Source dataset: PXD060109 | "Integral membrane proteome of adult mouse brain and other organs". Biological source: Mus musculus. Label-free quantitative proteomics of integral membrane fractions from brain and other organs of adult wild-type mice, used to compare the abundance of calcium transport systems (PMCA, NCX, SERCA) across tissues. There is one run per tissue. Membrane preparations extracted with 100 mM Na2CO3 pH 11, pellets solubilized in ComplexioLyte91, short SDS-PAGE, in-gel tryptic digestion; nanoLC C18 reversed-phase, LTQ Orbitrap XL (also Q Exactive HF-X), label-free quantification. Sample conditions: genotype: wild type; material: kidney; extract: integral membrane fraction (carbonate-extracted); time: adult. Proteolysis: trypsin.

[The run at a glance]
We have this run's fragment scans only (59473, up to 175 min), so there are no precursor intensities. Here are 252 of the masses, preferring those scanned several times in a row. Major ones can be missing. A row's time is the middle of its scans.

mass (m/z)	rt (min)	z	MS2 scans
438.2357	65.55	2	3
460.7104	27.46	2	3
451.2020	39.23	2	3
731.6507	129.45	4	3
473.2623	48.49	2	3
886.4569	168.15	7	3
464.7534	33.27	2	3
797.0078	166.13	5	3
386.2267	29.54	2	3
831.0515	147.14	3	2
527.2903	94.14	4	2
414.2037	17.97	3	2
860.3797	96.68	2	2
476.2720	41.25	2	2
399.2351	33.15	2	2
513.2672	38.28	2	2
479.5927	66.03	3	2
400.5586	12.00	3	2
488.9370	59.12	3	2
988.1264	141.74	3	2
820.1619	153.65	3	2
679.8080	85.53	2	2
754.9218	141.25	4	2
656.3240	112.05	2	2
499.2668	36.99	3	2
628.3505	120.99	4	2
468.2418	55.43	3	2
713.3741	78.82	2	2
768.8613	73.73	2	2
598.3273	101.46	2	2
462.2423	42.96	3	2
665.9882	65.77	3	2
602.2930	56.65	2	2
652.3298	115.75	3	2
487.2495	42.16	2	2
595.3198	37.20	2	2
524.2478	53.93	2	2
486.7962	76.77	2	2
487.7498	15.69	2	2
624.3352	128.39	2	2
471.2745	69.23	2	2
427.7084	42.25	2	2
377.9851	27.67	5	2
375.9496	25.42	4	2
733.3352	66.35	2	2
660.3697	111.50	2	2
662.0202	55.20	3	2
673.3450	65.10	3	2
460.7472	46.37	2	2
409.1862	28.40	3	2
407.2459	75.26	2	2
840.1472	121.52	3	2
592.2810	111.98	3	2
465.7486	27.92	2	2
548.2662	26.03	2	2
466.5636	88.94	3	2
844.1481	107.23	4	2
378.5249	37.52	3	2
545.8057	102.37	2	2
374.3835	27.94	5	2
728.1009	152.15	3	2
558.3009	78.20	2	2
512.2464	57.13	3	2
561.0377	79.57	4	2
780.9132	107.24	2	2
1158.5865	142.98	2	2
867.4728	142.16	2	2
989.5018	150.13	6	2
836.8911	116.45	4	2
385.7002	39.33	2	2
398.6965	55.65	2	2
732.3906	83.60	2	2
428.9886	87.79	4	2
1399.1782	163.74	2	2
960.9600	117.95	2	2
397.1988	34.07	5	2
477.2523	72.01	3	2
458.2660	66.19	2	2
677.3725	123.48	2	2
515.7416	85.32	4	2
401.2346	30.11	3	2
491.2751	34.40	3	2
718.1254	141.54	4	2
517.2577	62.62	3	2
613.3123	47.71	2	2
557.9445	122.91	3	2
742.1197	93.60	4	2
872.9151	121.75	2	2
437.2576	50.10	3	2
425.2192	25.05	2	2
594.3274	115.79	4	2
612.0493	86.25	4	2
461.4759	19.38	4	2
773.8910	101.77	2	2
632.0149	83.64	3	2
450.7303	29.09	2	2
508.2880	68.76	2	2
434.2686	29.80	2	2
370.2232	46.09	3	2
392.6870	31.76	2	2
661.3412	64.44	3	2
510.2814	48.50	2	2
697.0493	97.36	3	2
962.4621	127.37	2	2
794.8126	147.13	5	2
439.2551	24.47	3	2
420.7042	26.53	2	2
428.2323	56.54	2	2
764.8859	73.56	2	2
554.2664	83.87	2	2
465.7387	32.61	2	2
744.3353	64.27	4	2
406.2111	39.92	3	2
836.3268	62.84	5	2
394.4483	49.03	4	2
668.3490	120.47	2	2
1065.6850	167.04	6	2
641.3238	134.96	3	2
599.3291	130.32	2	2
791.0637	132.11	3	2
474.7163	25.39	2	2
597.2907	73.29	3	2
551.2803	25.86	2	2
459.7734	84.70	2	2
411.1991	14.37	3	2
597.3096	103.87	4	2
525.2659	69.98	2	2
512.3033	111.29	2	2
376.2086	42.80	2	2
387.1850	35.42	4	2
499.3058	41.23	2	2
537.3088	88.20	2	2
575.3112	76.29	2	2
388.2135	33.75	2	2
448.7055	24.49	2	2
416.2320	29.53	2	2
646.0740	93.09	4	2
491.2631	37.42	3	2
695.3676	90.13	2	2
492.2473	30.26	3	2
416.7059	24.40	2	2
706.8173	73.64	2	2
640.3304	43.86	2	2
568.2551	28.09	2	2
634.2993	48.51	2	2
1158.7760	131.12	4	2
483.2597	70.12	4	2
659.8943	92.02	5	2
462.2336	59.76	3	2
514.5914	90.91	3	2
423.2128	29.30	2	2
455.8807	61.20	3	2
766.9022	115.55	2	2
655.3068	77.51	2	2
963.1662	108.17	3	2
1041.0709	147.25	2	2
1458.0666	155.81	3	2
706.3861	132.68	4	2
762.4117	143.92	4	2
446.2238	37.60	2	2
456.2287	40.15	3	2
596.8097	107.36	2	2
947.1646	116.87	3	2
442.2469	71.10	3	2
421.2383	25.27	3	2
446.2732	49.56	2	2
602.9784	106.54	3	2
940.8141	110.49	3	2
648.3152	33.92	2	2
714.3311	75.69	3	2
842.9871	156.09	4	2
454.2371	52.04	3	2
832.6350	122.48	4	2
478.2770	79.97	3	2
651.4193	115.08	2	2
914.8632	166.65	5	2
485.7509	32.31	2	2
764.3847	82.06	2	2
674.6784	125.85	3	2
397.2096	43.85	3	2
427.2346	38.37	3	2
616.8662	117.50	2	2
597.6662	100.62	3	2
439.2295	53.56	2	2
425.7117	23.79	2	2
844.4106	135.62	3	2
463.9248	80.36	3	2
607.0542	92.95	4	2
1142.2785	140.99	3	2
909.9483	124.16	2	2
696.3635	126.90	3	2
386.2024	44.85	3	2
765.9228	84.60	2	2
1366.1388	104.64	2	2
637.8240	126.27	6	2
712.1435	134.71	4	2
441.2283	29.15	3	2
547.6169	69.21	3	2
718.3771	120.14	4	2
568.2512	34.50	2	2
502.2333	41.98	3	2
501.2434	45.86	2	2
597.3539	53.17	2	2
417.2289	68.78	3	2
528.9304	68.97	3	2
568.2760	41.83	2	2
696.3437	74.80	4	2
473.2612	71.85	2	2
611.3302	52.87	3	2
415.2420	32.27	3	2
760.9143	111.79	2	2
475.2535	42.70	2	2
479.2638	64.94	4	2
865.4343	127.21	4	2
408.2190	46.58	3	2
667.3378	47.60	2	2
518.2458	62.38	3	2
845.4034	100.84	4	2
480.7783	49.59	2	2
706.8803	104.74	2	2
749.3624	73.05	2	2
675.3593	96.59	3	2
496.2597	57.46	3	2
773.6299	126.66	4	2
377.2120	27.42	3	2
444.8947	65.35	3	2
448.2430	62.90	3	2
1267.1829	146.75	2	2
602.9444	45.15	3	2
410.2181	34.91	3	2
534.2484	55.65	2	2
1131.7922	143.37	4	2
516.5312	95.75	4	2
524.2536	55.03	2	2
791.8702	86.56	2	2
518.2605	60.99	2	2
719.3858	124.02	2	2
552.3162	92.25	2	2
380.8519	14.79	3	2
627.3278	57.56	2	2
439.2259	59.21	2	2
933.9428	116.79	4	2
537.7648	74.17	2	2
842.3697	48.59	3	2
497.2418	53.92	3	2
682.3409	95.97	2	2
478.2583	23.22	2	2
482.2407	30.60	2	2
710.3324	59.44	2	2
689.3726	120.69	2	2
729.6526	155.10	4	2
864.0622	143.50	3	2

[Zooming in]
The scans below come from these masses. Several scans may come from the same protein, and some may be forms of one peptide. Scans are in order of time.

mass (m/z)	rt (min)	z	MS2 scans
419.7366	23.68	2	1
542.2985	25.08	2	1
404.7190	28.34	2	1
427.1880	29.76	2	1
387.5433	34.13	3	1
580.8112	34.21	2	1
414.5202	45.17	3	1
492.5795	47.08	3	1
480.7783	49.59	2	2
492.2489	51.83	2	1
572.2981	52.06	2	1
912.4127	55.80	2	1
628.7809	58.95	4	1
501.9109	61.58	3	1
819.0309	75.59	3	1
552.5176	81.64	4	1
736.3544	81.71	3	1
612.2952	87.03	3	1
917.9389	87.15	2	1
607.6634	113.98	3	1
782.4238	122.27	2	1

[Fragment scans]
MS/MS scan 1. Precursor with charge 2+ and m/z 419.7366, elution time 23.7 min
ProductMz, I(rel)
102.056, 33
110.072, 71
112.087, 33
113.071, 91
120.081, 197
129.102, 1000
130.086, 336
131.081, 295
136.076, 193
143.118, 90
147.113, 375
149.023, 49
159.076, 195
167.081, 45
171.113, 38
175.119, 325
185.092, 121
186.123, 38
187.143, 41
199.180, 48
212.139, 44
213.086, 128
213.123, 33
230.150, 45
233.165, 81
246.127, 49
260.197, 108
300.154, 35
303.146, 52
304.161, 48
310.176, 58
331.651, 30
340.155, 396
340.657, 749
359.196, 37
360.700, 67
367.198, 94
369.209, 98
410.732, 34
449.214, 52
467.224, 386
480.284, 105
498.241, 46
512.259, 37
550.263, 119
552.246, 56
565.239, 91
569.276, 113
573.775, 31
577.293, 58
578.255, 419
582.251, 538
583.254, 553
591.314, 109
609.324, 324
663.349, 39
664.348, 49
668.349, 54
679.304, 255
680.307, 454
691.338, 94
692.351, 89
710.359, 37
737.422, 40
Assignment: TKELGYK
Estimated probability: 0.98
Protein: Alpha-2-macroglobulin receptor-associated protein (Lrpap1, P55302)
Annotated peaks: {"y1-H2O": 129.102, "y1": 147.113, "y1-NH3": 130.086, "y5": 609.324, "imm. Y": 136.076, "y5-H2O": 591.314, "y4": 480.284, "y6++": 369.209, "y3": 367.198, "b6": 692.351, "y6-NH3++": 360.700, "y2": 310.176, "b2": 230.150, "b2-H2O": 212.139, "y6": 737.422, "b3": 359.196, "internal ELG": 300.154, "precursor-H2O++": 410.732, "b2-NH3": 213.123, "imm. E": 102.056}

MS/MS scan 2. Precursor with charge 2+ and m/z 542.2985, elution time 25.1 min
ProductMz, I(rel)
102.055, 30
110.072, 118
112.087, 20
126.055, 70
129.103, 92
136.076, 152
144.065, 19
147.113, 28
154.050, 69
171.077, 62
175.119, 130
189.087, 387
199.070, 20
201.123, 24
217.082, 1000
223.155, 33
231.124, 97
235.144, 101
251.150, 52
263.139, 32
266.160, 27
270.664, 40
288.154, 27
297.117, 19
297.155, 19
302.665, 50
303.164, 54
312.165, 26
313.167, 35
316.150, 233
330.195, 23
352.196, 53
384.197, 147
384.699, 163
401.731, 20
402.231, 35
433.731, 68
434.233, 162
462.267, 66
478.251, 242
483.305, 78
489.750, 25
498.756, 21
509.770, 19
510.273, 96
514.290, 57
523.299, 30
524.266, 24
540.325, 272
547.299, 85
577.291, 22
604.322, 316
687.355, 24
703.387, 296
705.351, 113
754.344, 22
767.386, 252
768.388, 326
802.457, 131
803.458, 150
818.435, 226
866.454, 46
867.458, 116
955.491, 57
Assignment: KHLQDLSSR
Estimated probability: 0.99
Protein: Alpha-2-macroglobulin receptor-associated protein (Lrpap1, P55302)
Annotated peaks: {"b5-H2O": 604.322, "y8++": 478.251, "y7": 818.435, "y1": 175.119, "imm. H": 110.072, "y6": 705.351, "y4": 462.267, "y8": 955.491, "b5-H2O++": 302.665, "b2": 266.160, "internal LSS": 288.154, "y5": 577.291, "imm. R-NH3": 112.087}
Likely interfering peptide: SEVYGPM[+15.9949]KR, charge 2, m/z 541.77; its peaks: b2 217.082, b3 316.150, y4 547.299, y6 767.386, y7 866.454

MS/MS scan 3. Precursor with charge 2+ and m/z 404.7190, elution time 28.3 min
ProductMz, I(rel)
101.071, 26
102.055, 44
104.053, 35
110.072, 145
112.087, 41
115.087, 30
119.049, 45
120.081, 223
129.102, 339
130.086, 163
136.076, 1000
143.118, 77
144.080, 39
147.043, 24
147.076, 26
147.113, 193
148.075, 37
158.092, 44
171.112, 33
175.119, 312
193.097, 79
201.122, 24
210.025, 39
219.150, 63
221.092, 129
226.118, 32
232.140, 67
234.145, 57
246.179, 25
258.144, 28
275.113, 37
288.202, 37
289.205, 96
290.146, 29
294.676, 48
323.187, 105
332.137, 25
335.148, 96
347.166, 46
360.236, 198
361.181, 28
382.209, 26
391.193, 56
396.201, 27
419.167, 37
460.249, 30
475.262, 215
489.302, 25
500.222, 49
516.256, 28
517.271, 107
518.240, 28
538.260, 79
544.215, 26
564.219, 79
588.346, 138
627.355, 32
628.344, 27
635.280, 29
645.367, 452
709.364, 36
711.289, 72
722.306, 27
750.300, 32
Assignment: YGLDGRK
Estimated probability: 0.99
Protein: Alpha-2-macroglobulin receptor-associated protein (Lrpap1, P55302)
Annotated peaks: {"imm. Y": 136.076, "y6": 645.367, "y1-H2O": 129.102, "y4": 475.262, "y3": 360.236, "y1": 147.113, "y1-NH3": 130.086, "y5": 588.346, "b2": 221.092, "y6++": 323.187, "a2": 193.097, "internal GL-CO": 143.118, "y5++": 294.676, "imm. R-NH3": 112.087, "internal GL": 171.112, "y6-H2O": 627.355, "precursor-NH3++": 396.201, "y6-NH3": 628.344}

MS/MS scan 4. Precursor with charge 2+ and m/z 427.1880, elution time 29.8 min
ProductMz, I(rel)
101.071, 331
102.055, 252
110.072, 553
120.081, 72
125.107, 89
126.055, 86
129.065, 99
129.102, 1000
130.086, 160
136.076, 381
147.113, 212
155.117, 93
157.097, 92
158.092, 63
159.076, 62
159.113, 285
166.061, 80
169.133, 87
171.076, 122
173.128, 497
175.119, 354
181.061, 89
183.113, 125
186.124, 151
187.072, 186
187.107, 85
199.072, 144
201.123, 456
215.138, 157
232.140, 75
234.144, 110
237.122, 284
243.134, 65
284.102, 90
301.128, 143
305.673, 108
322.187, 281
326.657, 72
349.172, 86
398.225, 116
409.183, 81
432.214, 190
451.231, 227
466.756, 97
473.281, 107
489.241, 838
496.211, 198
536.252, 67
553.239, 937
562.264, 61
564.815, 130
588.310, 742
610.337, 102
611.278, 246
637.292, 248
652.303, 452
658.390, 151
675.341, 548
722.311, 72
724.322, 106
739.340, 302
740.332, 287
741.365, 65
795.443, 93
Assignment: ESGEEFR
Estimated probability: 0.90
Protein: Alpha-2-macroglobulin receptor-associated protein (Lrpap1, P55302)
Annotated peaks: {"y1": 175.119, "y2": 322.187, "a1": 102.055, "y5": 637.292, "y3": 451.231, "b2-H2O": 199.072, "y6": 724.322, "imm. F": 120.081, "y1-NH3": 158.092, "y4-H2O": 562.264}

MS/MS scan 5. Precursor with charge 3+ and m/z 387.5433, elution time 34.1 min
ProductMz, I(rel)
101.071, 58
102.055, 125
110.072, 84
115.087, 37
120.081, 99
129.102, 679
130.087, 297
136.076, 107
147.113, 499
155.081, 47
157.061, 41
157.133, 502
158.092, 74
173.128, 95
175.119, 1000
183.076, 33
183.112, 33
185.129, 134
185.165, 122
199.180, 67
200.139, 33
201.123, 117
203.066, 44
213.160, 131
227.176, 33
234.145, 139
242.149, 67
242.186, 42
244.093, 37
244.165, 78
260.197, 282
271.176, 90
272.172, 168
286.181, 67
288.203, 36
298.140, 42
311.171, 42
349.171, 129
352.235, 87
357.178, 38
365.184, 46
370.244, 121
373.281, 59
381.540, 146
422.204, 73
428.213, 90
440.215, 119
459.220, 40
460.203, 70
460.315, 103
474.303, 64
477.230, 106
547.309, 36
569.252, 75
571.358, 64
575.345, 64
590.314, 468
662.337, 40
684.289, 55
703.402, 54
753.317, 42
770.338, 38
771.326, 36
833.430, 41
Assignment: QAKEEDSIIK
Estimated probability: 0.99
Protein: Solute carrier family 22, member 30 (Slc22a30, Q96LX3)
Annotated peaks: {"y1-H2O": 129.102, "y1": 147.113, "y1-NH3": 130.087, "y2": 260.197, "precursor-H2O+++": 381.540, "imm. E": 102.055, "b4-NH3": 440.215, "y4": 460.315, "b5-NH3": 569.252, "y5": 575.345, "y3": 373.281, "a1": 101.071, "b6-NH3": 684.289, "y2-H2O": 242.186, "b3-NH3": 311.171, "y7": 833.430, "b7-H2O": 770.338, "b7-NH3": 771.326, "b2-NH3": 183.076}

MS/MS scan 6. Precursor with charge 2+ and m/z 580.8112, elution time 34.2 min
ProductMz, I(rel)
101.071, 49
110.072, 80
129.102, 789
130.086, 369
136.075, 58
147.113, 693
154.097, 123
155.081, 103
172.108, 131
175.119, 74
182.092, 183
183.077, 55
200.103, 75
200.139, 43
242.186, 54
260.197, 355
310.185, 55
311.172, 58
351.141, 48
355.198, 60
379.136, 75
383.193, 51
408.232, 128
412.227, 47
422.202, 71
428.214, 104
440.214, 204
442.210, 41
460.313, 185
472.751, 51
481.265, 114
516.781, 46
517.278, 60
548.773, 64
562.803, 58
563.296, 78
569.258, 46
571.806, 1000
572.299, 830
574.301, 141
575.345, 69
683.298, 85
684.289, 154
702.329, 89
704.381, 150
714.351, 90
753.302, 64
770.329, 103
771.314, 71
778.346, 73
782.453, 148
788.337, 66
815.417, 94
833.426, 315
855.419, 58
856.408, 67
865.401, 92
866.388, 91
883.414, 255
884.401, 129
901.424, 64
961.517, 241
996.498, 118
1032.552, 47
Same neutral mass as scan 5, at another charge and at about the same time. Shared peaks include that scan's y1, y2, y4, y5 and y7.
Assignment: QAKEEDSIIK
Estimated probability: 0.99
Protein: Solute carrier family 22, member 30 (Slc22a30, Q96LX3)
Annotated peaks: {"precursor-H2O++": 571.806, "precursor-NH3++": 572.299, "y1-H2O": 129.102, "y1": 147.113, "y1-NH3": 130.086, "y2": 260.197, "y7": 833.426, "b8-H2O": 883.414, "y8": 961.517, "b4-NH3": 440.214, "y4": 460.313, "b2-H2O": 182.092, "b6-NH3": 684.289, "y6": 704.381, "a2": 172.108, "b8-NH3": 884.401, "b9-H2O": 996.498, "y8++": 481.265, "b7-H2O": 770.329, "y7-H2O": 815.417, "b6-H2O": 683.298, "b2": 200.103, "b7-NH3": 771.314, "y5": 575.345, "b7": 788.337, "b8": 901.424, "b3-NH3": 311.172, "b2-NH3": 183.077, "b3-H2O": 310.185, "y2-H2O": 242.186, "y8-NH3++": 472.751, "a1": 101.071, "y9": 1032.552, "b5-NH3": 569.258, "y9++": 516.781, "internal AK": 200.139, "b8-H2O++": 442.210}

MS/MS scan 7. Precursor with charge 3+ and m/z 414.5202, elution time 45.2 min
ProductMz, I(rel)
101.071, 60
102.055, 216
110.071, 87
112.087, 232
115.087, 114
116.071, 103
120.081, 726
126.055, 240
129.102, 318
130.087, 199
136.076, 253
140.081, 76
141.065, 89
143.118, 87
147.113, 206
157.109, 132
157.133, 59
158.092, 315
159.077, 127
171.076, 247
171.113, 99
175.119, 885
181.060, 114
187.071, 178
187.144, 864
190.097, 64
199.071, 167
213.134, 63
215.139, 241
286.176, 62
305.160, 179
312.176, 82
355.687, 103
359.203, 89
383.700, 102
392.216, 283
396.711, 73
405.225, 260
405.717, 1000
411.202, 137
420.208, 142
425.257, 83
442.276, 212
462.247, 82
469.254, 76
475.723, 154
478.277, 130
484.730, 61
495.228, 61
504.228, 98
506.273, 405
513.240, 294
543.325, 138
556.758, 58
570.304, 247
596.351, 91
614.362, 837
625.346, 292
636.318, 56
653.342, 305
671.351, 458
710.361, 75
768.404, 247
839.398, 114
Assignment: ESGEEFRMEK
Estimated probability: 0.99
Protein: Alpha-2-macroglobulin receptor-associated protein (Lrpap1, P55302)
Annotated peaks: {"imm. F": 120.081, "y1-H2O": 129.102, "y8++": 513.240, "imm. R-NH3": 112.087, "a1": 102.055, "y1": 147.113, "y1-NH3": 130.087, "b2-H2O": 199.071, "y7-H2O++": 475.723, "y6++": 420.208, "y6-H2O++": 411.202, "y5++": 355.687, "y5": 710.361, "y7++": 484.730, "y9++": 556.758}

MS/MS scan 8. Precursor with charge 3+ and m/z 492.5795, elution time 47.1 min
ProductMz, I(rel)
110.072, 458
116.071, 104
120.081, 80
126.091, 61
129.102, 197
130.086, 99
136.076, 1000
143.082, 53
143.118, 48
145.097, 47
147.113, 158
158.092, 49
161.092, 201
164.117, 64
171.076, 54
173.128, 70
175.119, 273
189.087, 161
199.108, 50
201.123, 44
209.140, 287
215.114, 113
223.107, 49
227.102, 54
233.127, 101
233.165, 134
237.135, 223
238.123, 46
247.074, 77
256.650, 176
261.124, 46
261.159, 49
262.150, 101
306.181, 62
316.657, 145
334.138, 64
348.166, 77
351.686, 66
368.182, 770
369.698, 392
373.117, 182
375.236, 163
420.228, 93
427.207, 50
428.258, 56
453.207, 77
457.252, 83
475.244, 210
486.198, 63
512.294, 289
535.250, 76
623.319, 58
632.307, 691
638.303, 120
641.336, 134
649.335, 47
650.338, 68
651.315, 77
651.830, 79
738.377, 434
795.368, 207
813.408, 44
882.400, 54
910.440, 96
Assignment: HVESIGDPEHISR
Estimated probability: 0.99
Protein: Alpha-2-macroglobulin receptor-associated protein (Lrpap1, P55302)
Annotated peaks: {"imm. H": 110.072, "y6": 738.377, "y6++": 369.698, "y4": 512.294, "a2": 209.140, "y1": 175.119, "b2": 237.135, "y4++": 256.650, "y3": 375.236, "y5": 641.336, "y2": 262.150, "y8": 910.440, "b4": 453.207, "b3-H2O": 348.166, "b12++": 651.315, "b6": 623.319, "y7++": 427.207, "y1-NH3": 158.092}
Likely interfering peptide: TSYPDC[+57.0215]IK, charge 2, m/z 492.23; its peaks: y1 147.113, b2 189.087, y3 420.228, y4 535.250, y5 632.307, y6 795.368, y7 882.400

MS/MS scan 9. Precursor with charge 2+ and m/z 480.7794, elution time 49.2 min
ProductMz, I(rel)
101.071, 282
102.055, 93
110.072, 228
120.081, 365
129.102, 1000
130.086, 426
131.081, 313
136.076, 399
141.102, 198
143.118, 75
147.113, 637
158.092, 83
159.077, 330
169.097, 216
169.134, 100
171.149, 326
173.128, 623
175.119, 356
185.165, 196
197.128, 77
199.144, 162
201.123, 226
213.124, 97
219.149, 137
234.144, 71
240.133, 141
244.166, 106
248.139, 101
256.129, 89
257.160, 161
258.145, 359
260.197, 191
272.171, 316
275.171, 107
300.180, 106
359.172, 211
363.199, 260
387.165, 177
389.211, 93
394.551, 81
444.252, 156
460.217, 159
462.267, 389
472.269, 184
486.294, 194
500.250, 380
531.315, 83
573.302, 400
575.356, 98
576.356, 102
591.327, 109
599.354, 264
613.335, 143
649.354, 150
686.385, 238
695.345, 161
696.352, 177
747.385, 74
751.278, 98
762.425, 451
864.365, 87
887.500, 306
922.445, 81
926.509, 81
Assignment: VVYPINQK
Estimated probability: 0.99
Protein: EvC complex member EVC (Evc, P57680)
Annotated peaks: {"y1-H2O": 129.102, "y1": 147.113, "y6": 762.425, "y1-NH3": 130.086, "imm. Y": 136.076, "y2-NH3": 258.145, "a2": 171.149, "imm. Q": 101.071, "y5": 599.354, "b6": 686.385, "precursor-NH3++": 472.269, "b2": 199.144, "y2-H2O": 257.160, "y2": 275.171, "y5++": 300.180, "y3": 389.211}

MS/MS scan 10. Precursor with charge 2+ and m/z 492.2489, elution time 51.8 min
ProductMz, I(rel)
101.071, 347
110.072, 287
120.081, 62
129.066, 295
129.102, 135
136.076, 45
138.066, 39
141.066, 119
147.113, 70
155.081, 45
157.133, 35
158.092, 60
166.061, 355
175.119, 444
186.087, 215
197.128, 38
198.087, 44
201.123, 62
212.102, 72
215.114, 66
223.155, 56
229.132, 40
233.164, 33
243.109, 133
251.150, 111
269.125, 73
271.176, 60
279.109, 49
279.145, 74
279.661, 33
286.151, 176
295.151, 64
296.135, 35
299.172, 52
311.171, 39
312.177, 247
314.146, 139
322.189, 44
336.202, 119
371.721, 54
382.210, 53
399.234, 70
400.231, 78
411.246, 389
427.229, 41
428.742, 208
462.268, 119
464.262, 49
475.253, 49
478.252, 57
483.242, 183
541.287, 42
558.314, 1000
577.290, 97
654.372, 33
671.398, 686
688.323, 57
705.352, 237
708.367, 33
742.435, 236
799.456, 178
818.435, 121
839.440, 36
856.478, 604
Against scan 2, this peptide measures about 100.10 Da lighter. Shared peaks include that scan's y1, y4, y5, y6 and y7. Moved by the same mass: that scan's b2 to 166.061 (b1 here).
Assignment: [+27.9949]-HLQDLSSR
Estimated probability: 0.90
Protein: Alpha-2-macroglobulin receptor-associated protein (Lrpap1, P55302)
Annotated peaks: {"y1": 175.119, "b1": 166.061, "imm. Q": 101.071, "imm. H": 110.072, "y6": 705.352, "precursor-H2O++": 483.242, "y7": 818.435, "y4": 462.268, "a2": 251.150, "y5": 577.290, "b2": 279.145, "y1-NH3": 158.092, "y6-NH3": 688.323, "a1": 138.066}

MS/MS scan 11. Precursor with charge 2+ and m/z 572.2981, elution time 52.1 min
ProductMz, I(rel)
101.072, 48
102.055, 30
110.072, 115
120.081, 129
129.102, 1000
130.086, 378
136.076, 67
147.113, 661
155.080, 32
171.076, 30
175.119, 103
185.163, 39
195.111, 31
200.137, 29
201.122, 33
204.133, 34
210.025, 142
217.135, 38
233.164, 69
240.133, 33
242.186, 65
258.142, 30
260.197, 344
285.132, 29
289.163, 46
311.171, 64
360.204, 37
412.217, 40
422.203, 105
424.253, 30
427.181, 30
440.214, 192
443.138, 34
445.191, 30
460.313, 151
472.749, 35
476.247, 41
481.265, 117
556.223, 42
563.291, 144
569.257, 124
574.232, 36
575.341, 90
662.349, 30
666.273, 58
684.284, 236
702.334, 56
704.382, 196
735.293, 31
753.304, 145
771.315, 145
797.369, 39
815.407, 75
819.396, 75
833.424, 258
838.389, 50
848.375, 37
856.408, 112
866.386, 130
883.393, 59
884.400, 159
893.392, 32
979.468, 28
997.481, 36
Against scan 6, this peptide measures about 17.03 Da lighter. The peaks in common include that scan's y1, y2, y4, y5, y6, y7 and y8++. Moved by the same mass: scan 6's b7 to 771.315, b8 to 884.400.
Assignment: [-17.0265]-QAKEEDSIIK
Estimated probability: 0.99
Protein: Solute carrier family 22, member 30 (Slc22a30, Q96LX3)
Annotated peaks: {"y1-H2O": 129.102, "y1": 147.113, "y1-NH3": 130.086, "y2": 260.197, "y7": 833.424, "b6": 684.284, "y6": 704.382, "b4": 440.214, "b8": 884.400, "y4": 460.313, "b7": 771.315, "b7-H2O": 753.304, "precursor-H2O++": 563.291, "b8-H2O": 866.386, "b5": 569.257, "y8++": 481.265, "a8": 856.408, "b4-H2O": 422.203, "y5": 575.341, "y7-H2O": 815.407, "y2-H2O": 242.186, "b3": 311.171, "b6-H2O": 666.273, "imm. Q": 101.072, "a4": 412.217, "b9": 997.481, "y8-NH3++": 472.749, "internal SI": 201.122, "a2": 155.080, "imm. E": 102.055, "internal EDSI": 445.191, "b5++": 285.132, "internal AK": 200.137, "b9-H2O": 979.468}

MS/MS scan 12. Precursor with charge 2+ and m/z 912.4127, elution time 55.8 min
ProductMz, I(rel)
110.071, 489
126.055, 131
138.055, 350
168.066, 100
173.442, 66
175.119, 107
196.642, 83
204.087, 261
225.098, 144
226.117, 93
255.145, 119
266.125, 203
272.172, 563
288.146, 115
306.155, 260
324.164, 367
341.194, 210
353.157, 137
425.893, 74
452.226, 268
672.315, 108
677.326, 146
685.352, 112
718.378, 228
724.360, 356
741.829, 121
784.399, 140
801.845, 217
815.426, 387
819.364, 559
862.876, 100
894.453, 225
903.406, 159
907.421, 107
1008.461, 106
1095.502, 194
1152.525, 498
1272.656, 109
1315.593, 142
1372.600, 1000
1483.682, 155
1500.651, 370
Assignment: VSHQGYGSTTEFEEPR
Estimated probability: 0.99
Protein: Alpha-2-macroglobulin receptor-associated protein (Lrpap1, P55302)
Annotated peaks: {"y12": 1372.600, "y2": 272.172, "y14++": 819.364, "y10": 1152.525, "imm. H": 110.071, "y13": 1500.651, "b3": 324.164, "b4": 452.226, "b3-H2O": 306.155, "internal HQ": 266.125, "y9": 1095.502, "precursor-H2O++": 903.406, "y5": 677.326, "internal SH": 225.098, "y11": 1315.593, "internal SHQ": 353.157, "y13-H2O++": 741.829, "y2-NH3": 255.145, "b6": 672.315, "y1": 175.119, "y7": 907.421, "y8": 1008.461, "y15++": 862.876}

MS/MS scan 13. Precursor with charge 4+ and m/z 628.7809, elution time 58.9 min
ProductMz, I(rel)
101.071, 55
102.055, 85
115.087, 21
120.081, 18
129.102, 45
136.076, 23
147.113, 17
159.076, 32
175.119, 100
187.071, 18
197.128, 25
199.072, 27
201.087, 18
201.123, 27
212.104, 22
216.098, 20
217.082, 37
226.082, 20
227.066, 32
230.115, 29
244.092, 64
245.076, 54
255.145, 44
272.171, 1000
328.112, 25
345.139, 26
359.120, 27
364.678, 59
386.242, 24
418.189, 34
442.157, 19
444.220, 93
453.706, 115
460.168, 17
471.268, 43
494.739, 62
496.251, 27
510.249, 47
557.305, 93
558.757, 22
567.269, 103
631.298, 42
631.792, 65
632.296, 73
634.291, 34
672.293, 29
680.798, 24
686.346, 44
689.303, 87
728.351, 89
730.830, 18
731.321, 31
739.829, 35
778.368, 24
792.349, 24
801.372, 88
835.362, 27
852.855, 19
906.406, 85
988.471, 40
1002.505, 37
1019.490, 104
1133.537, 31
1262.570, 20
Assignment: [+57.0215]-DAQMVHSNALNEDTQDELGDPR
Estimated probability: 0.25
Other possibilities: D[+57.0215]AQMVHSNALNEDTQDELGDPR (0.05)
The doubt is over which residue is modified.
Protein: Alpha-2-macroglobulin receptor-associated protein (Lrpap1, P55302), if the peptide is right
Annotated peaks, assuming the first: {"y2": 272.171, "y1": 175.119, "y4": 444.220, "y5": 557.305, "y7": 801.372, "imm. E": 102.055, "b2": 244.092, "imm. Q": 101.071, "internal ED": 245.076, "y6": 686.346, "y2-NH3": 255.145, "internal DT": 217.082, "internal ED-H2O": 227.066, "internal TQ": 230.115, "internal NED": 359.120, "internal DT-H2O": 199.072, "y15-NH3++": 835.362, "internal DTQ": 345.139, "b14++": 792.349, "internal TQ-H2O": 212.104, "a2": 216.098, "b2-H2O": 226.082, "internal NEDT": 460.168}

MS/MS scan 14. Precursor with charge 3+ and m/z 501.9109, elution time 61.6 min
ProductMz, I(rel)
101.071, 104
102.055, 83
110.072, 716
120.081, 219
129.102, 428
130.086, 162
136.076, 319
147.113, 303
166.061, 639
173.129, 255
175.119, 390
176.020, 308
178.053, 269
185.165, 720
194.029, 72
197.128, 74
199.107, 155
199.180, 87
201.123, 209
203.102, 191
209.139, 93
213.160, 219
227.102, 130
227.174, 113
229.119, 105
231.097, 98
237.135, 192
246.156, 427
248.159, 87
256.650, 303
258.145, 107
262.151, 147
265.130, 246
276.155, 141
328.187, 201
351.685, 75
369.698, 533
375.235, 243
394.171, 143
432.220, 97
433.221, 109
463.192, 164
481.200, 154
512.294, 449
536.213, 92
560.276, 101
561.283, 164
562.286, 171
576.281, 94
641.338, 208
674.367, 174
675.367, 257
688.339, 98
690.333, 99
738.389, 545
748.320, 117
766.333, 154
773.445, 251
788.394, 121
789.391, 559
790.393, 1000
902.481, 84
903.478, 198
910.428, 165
Compared with scan 8, the neutral mass is about 27.99 Da heavier. Recurring here: that scan's y2, y3, y4, y4++, y5, y6, y6++ and y8. Shifted by that mass: that scan's b2 to 265.130, b4 to 481.200.
Assignment: [+27.9949]-HVESIGDPEHISR
Estimated probability: 0.85
Protein: Alpha-2-macroglobulin receptor-associated protein (Lrpap1, P55302)
Annotated peaks: {"imm. H": 110.072, "b1": 166.061, "y6": 738.389, "y6++": 369.698, "y4": 512.294, "y1": 175.119, "y4++": 256.650, "b2": 265.130, "y3": 375.235, "y5": 641.338, "a2": 237.135, "y8": 910.428, "b4-H2O": 463.192, "b4": 481.200, "b7": 766.333, "y2": 262.151, "b3": 394.171, "b7-H2O": 748.320, "internal SIG": 258.145, "b5-H2O": 576.281, "imm. E": 102.055}

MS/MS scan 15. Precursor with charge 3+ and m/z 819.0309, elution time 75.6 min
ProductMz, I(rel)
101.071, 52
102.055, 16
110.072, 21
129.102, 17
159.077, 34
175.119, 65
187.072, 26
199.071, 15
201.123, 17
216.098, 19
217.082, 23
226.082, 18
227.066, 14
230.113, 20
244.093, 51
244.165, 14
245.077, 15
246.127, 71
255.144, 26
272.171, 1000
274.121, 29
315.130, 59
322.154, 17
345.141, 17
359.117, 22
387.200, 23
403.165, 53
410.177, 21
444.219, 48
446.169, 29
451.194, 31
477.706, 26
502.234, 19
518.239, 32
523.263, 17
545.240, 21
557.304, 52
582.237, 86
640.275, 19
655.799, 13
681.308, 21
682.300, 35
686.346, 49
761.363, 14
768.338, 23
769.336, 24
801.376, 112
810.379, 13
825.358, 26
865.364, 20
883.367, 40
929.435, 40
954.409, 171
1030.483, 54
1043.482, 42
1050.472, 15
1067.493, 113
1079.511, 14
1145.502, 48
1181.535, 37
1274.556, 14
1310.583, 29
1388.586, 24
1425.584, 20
Assignment: DAQMVHSNALNEDTQDELGDPR
Estimated probability: 0.99
Protein: Alpha-2-macroglobulin receptor-associated protein (Lrpap1, P55302)
Annotated peaks: {"y2": 272.171, "b9": 954.409, "b10": 1067.493, "y7": 801.376, "y1": 175.119, "b3": 315.130, "y9": 1030.483, "imm. Q": 101.071, "y5": 557.304, "internal NE": 244.093, "y6": 686.346, "y4": 444.219, "y10": 1145.502, "b8": 883.367, "y8": 929.435, "b11": 1181.535, "b6": 682.300, "a2": 159.077, "b12": 1310.583, "b4": 446.169, "b9++": 477.706, "y2-NH3": 255.144, "b2": 187.072, "b7": 769.336, "y12": 1388.586, "internal DT": 217.082, "y3": 387.200, "internal NED": 359.117, "b5": 545.240, "imm. H": 110.072, "internal HSNA": 410.177, "b8-H2O": 865.364, "b13": 1425.584, "internal TQ": 230.113, "internal NE-CO": 216.098, "internal NE-H2O": 226.082, "internal DTQ": 345.141, "imm. E": 102.055, "internal DT-H2O": 199.071, "b10-NH3": 1050.472, "internal ED": 245.077, "y11": 1274.556, "internal ED-H2O": 227.066, "b12++": 655.799}

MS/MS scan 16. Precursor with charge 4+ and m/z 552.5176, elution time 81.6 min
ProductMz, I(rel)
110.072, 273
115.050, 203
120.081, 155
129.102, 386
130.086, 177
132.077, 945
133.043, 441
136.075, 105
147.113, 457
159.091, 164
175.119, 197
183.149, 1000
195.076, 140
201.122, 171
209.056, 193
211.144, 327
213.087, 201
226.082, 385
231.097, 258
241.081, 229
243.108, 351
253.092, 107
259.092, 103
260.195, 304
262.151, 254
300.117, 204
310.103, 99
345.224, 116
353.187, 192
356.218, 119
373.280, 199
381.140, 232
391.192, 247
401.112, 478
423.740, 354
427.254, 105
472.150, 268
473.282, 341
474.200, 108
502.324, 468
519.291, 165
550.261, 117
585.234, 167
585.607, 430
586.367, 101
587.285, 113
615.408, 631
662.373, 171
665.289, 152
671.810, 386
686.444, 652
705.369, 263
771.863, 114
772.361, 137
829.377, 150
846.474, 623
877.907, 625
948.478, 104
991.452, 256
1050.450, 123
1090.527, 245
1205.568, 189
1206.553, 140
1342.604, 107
Assignment: NQPLPDSIHDVGNDWKESR
Estimated probability: 0.99
Protein: Solute carrier family 22, member 30 (Slc22a30, Q96LX3)
Annotated peaks: {"y15++": 877.907, "y15+++": 585.607, "y11++": 671.810, "b2-NH3": 226.082, "b2": 243.108, "imm. H": 110.072, "y5": 705.369, "y8": 991.452, "y2": 262.151, "y3": 391.192, "y9": 1090.527, "internal PDS": 300.117, "y1": 175.119, "y5++": 353.187, "y4": 519.291, "imm. W": 159.091, "internal PDSIHD": 665.289, "y14++": 829.377, "y13++ M+1": 772.361, "b10-H2O++": 550.261, "y13++": 771.863, "y11": 1342.604}
Likely interfering peptide: EEC[+57.0215]ALEIIK, charge 2, m/z 552.78; its peaks: y1 147.113, b2 259.092, y2 260.195, y3 373.280, y4 502.324, y5 615.408, y6 686.444, y7 846.474

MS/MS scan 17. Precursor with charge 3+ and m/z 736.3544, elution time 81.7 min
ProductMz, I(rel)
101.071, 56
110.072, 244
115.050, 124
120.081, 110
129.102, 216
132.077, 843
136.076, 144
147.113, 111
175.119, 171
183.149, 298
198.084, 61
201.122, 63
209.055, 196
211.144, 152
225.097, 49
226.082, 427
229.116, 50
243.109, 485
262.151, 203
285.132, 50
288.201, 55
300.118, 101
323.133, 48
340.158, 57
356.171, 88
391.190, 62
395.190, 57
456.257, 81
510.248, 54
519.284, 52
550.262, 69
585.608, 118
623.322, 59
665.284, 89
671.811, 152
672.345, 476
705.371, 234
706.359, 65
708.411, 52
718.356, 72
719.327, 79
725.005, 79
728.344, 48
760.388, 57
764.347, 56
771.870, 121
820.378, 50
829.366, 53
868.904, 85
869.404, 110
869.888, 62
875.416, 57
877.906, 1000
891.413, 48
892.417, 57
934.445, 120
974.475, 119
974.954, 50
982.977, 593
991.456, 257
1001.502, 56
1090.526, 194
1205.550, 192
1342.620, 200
Same neutral mass as scan 16, in a different charge state and at about the same time. The peaks in common include that scan's y5, y8, y9, y11, y11++, y13++, y14++ and y15++.
Assignment: NQPLPDSIHDVGNDWKESR
Estimated probability: 0.99
Protein: Solute carrier family 22, member 30 (Slc22a30, Q96LX3)
Annotated peaks: {"y15++": 877.906, "y17++": 982.977, "b2": 243.109, "b2-NH3": 226.082, "internal PL-CO": 183.149, "y8": 991.456, "imm. H": 110.072, "y5": 705.371, "y2": 262.151, "y11": 1342.620, "y9": 1090.526, "y10": 1205.550, "y1": 175.119, "y11++": 671.811, "internal PL": 211.144, "y13++": 771.870, "y7": 934.445, "y17-NH3++": 974.475, "y15-NH3++": 869.404, "internal PDS": 300.118, "internal PDSIHD": 665.284, "y15-H2O++": 868.904, "b10-H2O++": 550.262, "internal SI": 201.122, "y3": 391.190, "b3": 340.158, "imm. Q": 101.071, "y14++": 829.366, "y4": 519.284, "y6": 820.378, "b2-H2O": 225.097, "y12++": 728.344, "b3-NH3": 323.133}

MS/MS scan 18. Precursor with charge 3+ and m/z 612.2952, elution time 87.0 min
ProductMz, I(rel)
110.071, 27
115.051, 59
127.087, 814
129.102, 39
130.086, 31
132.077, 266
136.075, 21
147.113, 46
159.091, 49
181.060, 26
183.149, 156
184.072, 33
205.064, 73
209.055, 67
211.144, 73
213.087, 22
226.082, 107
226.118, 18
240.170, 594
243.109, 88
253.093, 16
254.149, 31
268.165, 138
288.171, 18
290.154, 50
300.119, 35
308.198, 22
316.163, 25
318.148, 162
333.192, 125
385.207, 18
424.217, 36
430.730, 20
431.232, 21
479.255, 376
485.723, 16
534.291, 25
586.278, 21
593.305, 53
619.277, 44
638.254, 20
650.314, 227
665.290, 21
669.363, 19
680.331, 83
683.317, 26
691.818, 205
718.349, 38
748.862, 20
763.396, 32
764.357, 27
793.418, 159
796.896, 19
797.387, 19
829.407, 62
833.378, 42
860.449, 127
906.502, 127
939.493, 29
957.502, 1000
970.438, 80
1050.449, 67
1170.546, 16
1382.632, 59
Against scan 16, the neutral mass is about 372.18 Da lighter. The peaks in common include that scan's b2. Shifted by that mass: scan 16's y4 to 147.113 (y1 here), y5 to 333.192 (y2 here), y8 to 619.277 (y5 here), y9 to 718.349 (y6 here), y11 to 970.438 (y8 here).
Assignment: NQPLPDSIHDVGNDWK
Estimated probability: 0.99
Protein: Solute carrier family 22, member 30 (Slc22a30, Q96LX3)
Annotated peaks: {"y12++": 691.818, "y2": 333.192, "b2-NH3": 226.082, "b2": 243.109, "y8": 970.438, "y12": 1382.632, "imm. W": 159.091, "y1": 147.113, "y5": 619.277, "y7": 833.378, "y1-H2O": 129.102, "y6": 718.349, "y1-NH3": 130.086, "imm. H": 110.071, "y2-NH3": 316.163, "y14++": 796.896, "y8++": 485.723, "y10": 1170.546}

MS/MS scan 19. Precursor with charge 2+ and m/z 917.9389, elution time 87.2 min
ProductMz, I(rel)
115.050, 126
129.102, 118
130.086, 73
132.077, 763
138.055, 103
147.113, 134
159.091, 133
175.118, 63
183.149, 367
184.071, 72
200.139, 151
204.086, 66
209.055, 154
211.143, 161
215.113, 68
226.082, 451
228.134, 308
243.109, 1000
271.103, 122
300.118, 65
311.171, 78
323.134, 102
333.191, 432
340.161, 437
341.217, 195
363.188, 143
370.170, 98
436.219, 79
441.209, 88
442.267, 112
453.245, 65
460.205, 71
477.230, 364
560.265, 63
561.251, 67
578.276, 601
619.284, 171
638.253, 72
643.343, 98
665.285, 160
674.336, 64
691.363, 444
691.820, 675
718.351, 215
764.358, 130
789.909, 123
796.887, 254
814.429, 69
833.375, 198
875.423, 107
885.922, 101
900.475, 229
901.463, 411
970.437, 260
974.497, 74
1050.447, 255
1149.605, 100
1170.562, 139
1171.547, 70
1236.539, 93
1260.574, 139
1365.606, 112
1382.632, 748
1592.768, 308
The same neutral mass as scan 18, at another charge and at about the same time. The peaks in common include that scan's y5, y6, y7, y8, y10, y12, y12++ and y14++.
Assignment: NQPLPDSIHDVGNDWK
Estimated probability: 0.99
Protein: Solute carrier family 22, member 30 (Slc22a30, Q96LX3)
Annotated peaks: {"b2": 243.109, "y12": 1382.632, "y12++": 691.820, "b2-NH3": 226.082, "b3": 340.161, "y2": 333.191, "internal PL-CO": 183.149, "y14": 1592.768, "y8": 970.437, "y14++": 796.887, "y6": 718.351, "y7": 833.375, "y5": 619.284, "internal PL": 211.143, "internal PDSIHD": 665.285, "y10": 1170.562, "y1": 147.113, "imm. W": 159.091, "y1-H2O": 129.102, "y12-NH3": 1365.606, "b3-NH3": 323.134, "b4-NH3": 436.219, "y1-NH3": 130.086, "a2": 215.113, "internal PDS": 300.118, "b4": 453.245}

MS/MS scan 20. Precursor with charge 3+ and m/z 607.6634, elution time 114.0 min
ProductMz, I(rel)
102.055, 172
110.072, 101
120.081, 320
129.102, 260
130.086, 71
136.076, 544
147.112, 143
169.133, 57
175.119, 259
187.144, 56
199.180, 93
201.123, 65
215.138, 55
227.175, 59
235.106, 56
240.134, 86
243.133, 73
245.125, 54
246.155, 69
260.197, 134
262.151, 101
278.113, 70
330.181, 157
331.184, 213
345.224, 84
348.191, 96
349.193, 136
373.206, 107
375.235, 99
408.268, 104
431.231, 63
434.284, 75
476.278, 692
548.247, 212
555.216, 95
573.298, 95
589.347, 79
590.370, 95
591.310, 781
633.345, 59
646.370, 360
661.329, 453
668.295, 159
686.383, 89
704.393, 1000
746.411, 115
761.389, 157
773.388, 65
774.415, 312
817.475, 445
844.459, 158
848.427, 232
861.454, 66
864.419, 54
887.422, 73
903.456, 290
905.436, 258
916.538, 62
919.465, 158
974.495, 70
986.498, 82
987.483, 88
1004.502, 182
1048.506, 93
Assignment: EKIQEYNVLLDTLSR
Estimated probability: 0.99
Protein: Alpha-2-macroglobulin receptor-associated protein (Lrpap1, P55302)
Annotated peaks: {"y6": 704.393, "y5": 591.310, "y4": 476.278, "imm. Y": 136.076, "y7": 817.475, "y1": 175.119, "b7": 905.436, "b8": 1004.502, "a1": 102.055, "y2": 262.151, "y3": 375.235, "y5-H2O": 573.298, "internal LL-CO": 199.180, "y6-H2O": 686.383, "b8-NH3": 987.483, "b2-H2O": 240.134, "b8-H2O": 986.498, "b7-H2O": 887.422, "internal YN": 278.113, "b6-H2O": 773.388, "internal LS": 201.123, "y8": 916.538, "internal LL": 227.175, "internal TL-CO": 187.144, "internal TL": 215.138, "y2-NH3": 245.125}
Likely interfering peptide: RFDEILEASDGIMVAR, charge 3, m/z 607.98; its peaks: y2 246.155, y3 345.224, b4 548.247, y5 589.347, y6 646.370, b5 661.329, b6 774.415, y8 848.427, b7 903.456, y9 919.465, b8 974.495, y10 1048.506

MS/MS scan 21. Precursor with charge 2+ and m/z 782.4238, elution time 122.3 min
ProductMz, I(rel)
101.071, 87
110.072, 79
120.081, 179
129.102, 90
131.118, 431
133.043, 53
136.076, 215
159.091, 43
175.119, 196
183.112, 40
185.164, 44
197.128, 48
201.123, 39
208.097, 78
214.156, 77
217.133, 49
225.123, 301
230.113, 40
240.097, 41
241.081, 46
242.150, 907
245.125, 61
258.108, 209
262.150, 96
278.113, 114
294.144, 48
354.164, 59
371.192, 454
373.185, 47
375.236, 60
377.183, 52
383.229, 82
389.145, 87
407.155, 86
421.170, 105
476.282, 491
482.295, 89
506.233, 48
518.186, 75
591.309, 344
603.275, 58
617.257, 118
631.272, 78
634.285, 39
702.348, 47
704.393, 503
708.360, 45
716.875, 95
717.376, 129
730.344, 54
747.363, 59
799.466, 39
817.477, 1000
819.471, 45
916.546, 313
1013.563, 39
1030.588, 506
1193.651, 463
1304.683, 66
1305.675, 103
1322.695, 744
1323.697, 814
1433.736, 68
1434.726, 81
Against scan 20, this peptide measures about 257.14 Da lighter. Shared peaks include that scan's y1, y2, y3, y4, y5, y6, y7 and y8. Moved by the same mass: scan 20's b8 to 747.363 (b6 here).
Assignment: IQEYNVLLDTLSR
Estimated probability: 0.99
Protein: Alpha-2-macroglobulin receptor-associated protein (Lrpap1, P55302)
Annotated peaks: {"y7": 817.477, "b2": 242.150, "y11 M+1": 1323.697, "y11": 1322.695, "y9": 1030.588, "y6": 704.393, "y4": 476.282, "y10": 1193.651, "b3": 371.192, "y5": 591.309, "y8": 916.546, "b2-NH3": 225.123, "imm. Y": 136.076, "internal QE": 258.108, "y1": 175.119, "y12-H2O++ M+1": 717.376, "internal YN": 278.113, "internal QEY": 421.170, "y11-NH3": 1305.675, "y2": 262.150, "y12-H2O++": 716.875, "internal EYN-H2O": 389.145, "imm. Q": 101.071, "internal EYN": 407.155, "b5-NH3": 631.272, "a2": 214.156, "y12-NH3": 1433.736, "y11-H2O": 1304.683, "y2-NH3": 245.125, "y3": 375.236, "b3-NH3": 354.164, "b6": 747.363, "b6-NH3": 730.344, "internal YNV": 377.183, "internal QE-H2O": 240.097, "internal QE-CO": 230.113, "internal LS-H2O": 183.112, "y7-H2O": 799.466, "y9-NH3": 1013.563, "internal LS": 201.123}

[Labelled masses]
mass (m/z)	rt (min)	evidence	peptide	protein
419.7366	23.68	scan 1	TKELGYK	Lrpap1
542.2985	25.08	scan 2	KHLQDLSSR	Lrpap1
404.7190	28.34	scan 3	YGLDGRK	Lrpap1
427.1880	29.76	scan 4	ESGEEFR	Lrpap1
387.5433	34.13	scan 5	QAKEEDSIIK	Slc22a30
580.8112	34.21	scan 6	QAKEEDSIIK	Slc22a30
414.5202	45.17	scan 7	ESGEEFRMEK	Lrpap1
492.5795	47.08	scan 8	HVESIGDPEHISR	Lrpap1
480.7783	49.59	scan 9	VVYPINQK	Evc
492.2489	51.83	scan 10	[+27.9949]-HLQDLSSR	Lrpap1
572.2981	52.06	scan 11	[-17.0265]-QAKEEDSIIK	Slc22a30
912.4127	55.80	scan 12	VSHQGYGSTTEFEEPR	Lrpap1
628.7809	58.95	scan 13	[+57.0215]-DAQMVHSNALNEDTQDELGDPR (only a guess)	Lrpap1, if the peptide is right
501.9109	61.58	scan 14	[+27.9949]-HVESIGDPEHISR	Lrpap1
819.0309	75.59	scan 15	DAQMVHSNALNEDTQDELGDPR	Lrpap1
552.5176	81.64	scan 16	NQPLPDSIHDVGNDWKESR	Slc22a30
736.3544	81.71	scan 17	NQPLPDSIHDVGNDWKESR	Slc22a30
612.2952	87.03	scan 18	NQPLPDSIHDVGNDWK	Slc22a30
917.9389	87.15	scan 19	NQPLPDSIHDVGNDWK	Slc22a30
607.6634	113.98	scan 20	EKIQEYNVLLDTLSR	Lrpap1
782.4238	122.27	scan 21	IQEYNVLLDTLSR	Lrpap1

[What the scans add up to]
- Scans 1, 2, 3, 4, 7, 8, 10, 12, 14, 15, 20 and 21: 11 peptides of Alpha-2-macroglobulin receptor-associated protein (Lrpap1, P55302). These scans cover residues 52-61, 125-153, 184-198, 244-259, 310-322, 334-340 and 343-351 of its 360 residues. Scan 13 may belong here too.
- Scans 5, 6, 11, 16, 17, 18 and 19: 3 peptides of Solute carrier family 22, member 30 (Slc22a30, Q96LX3). These scans cover residues 520-548 of its 552 residues.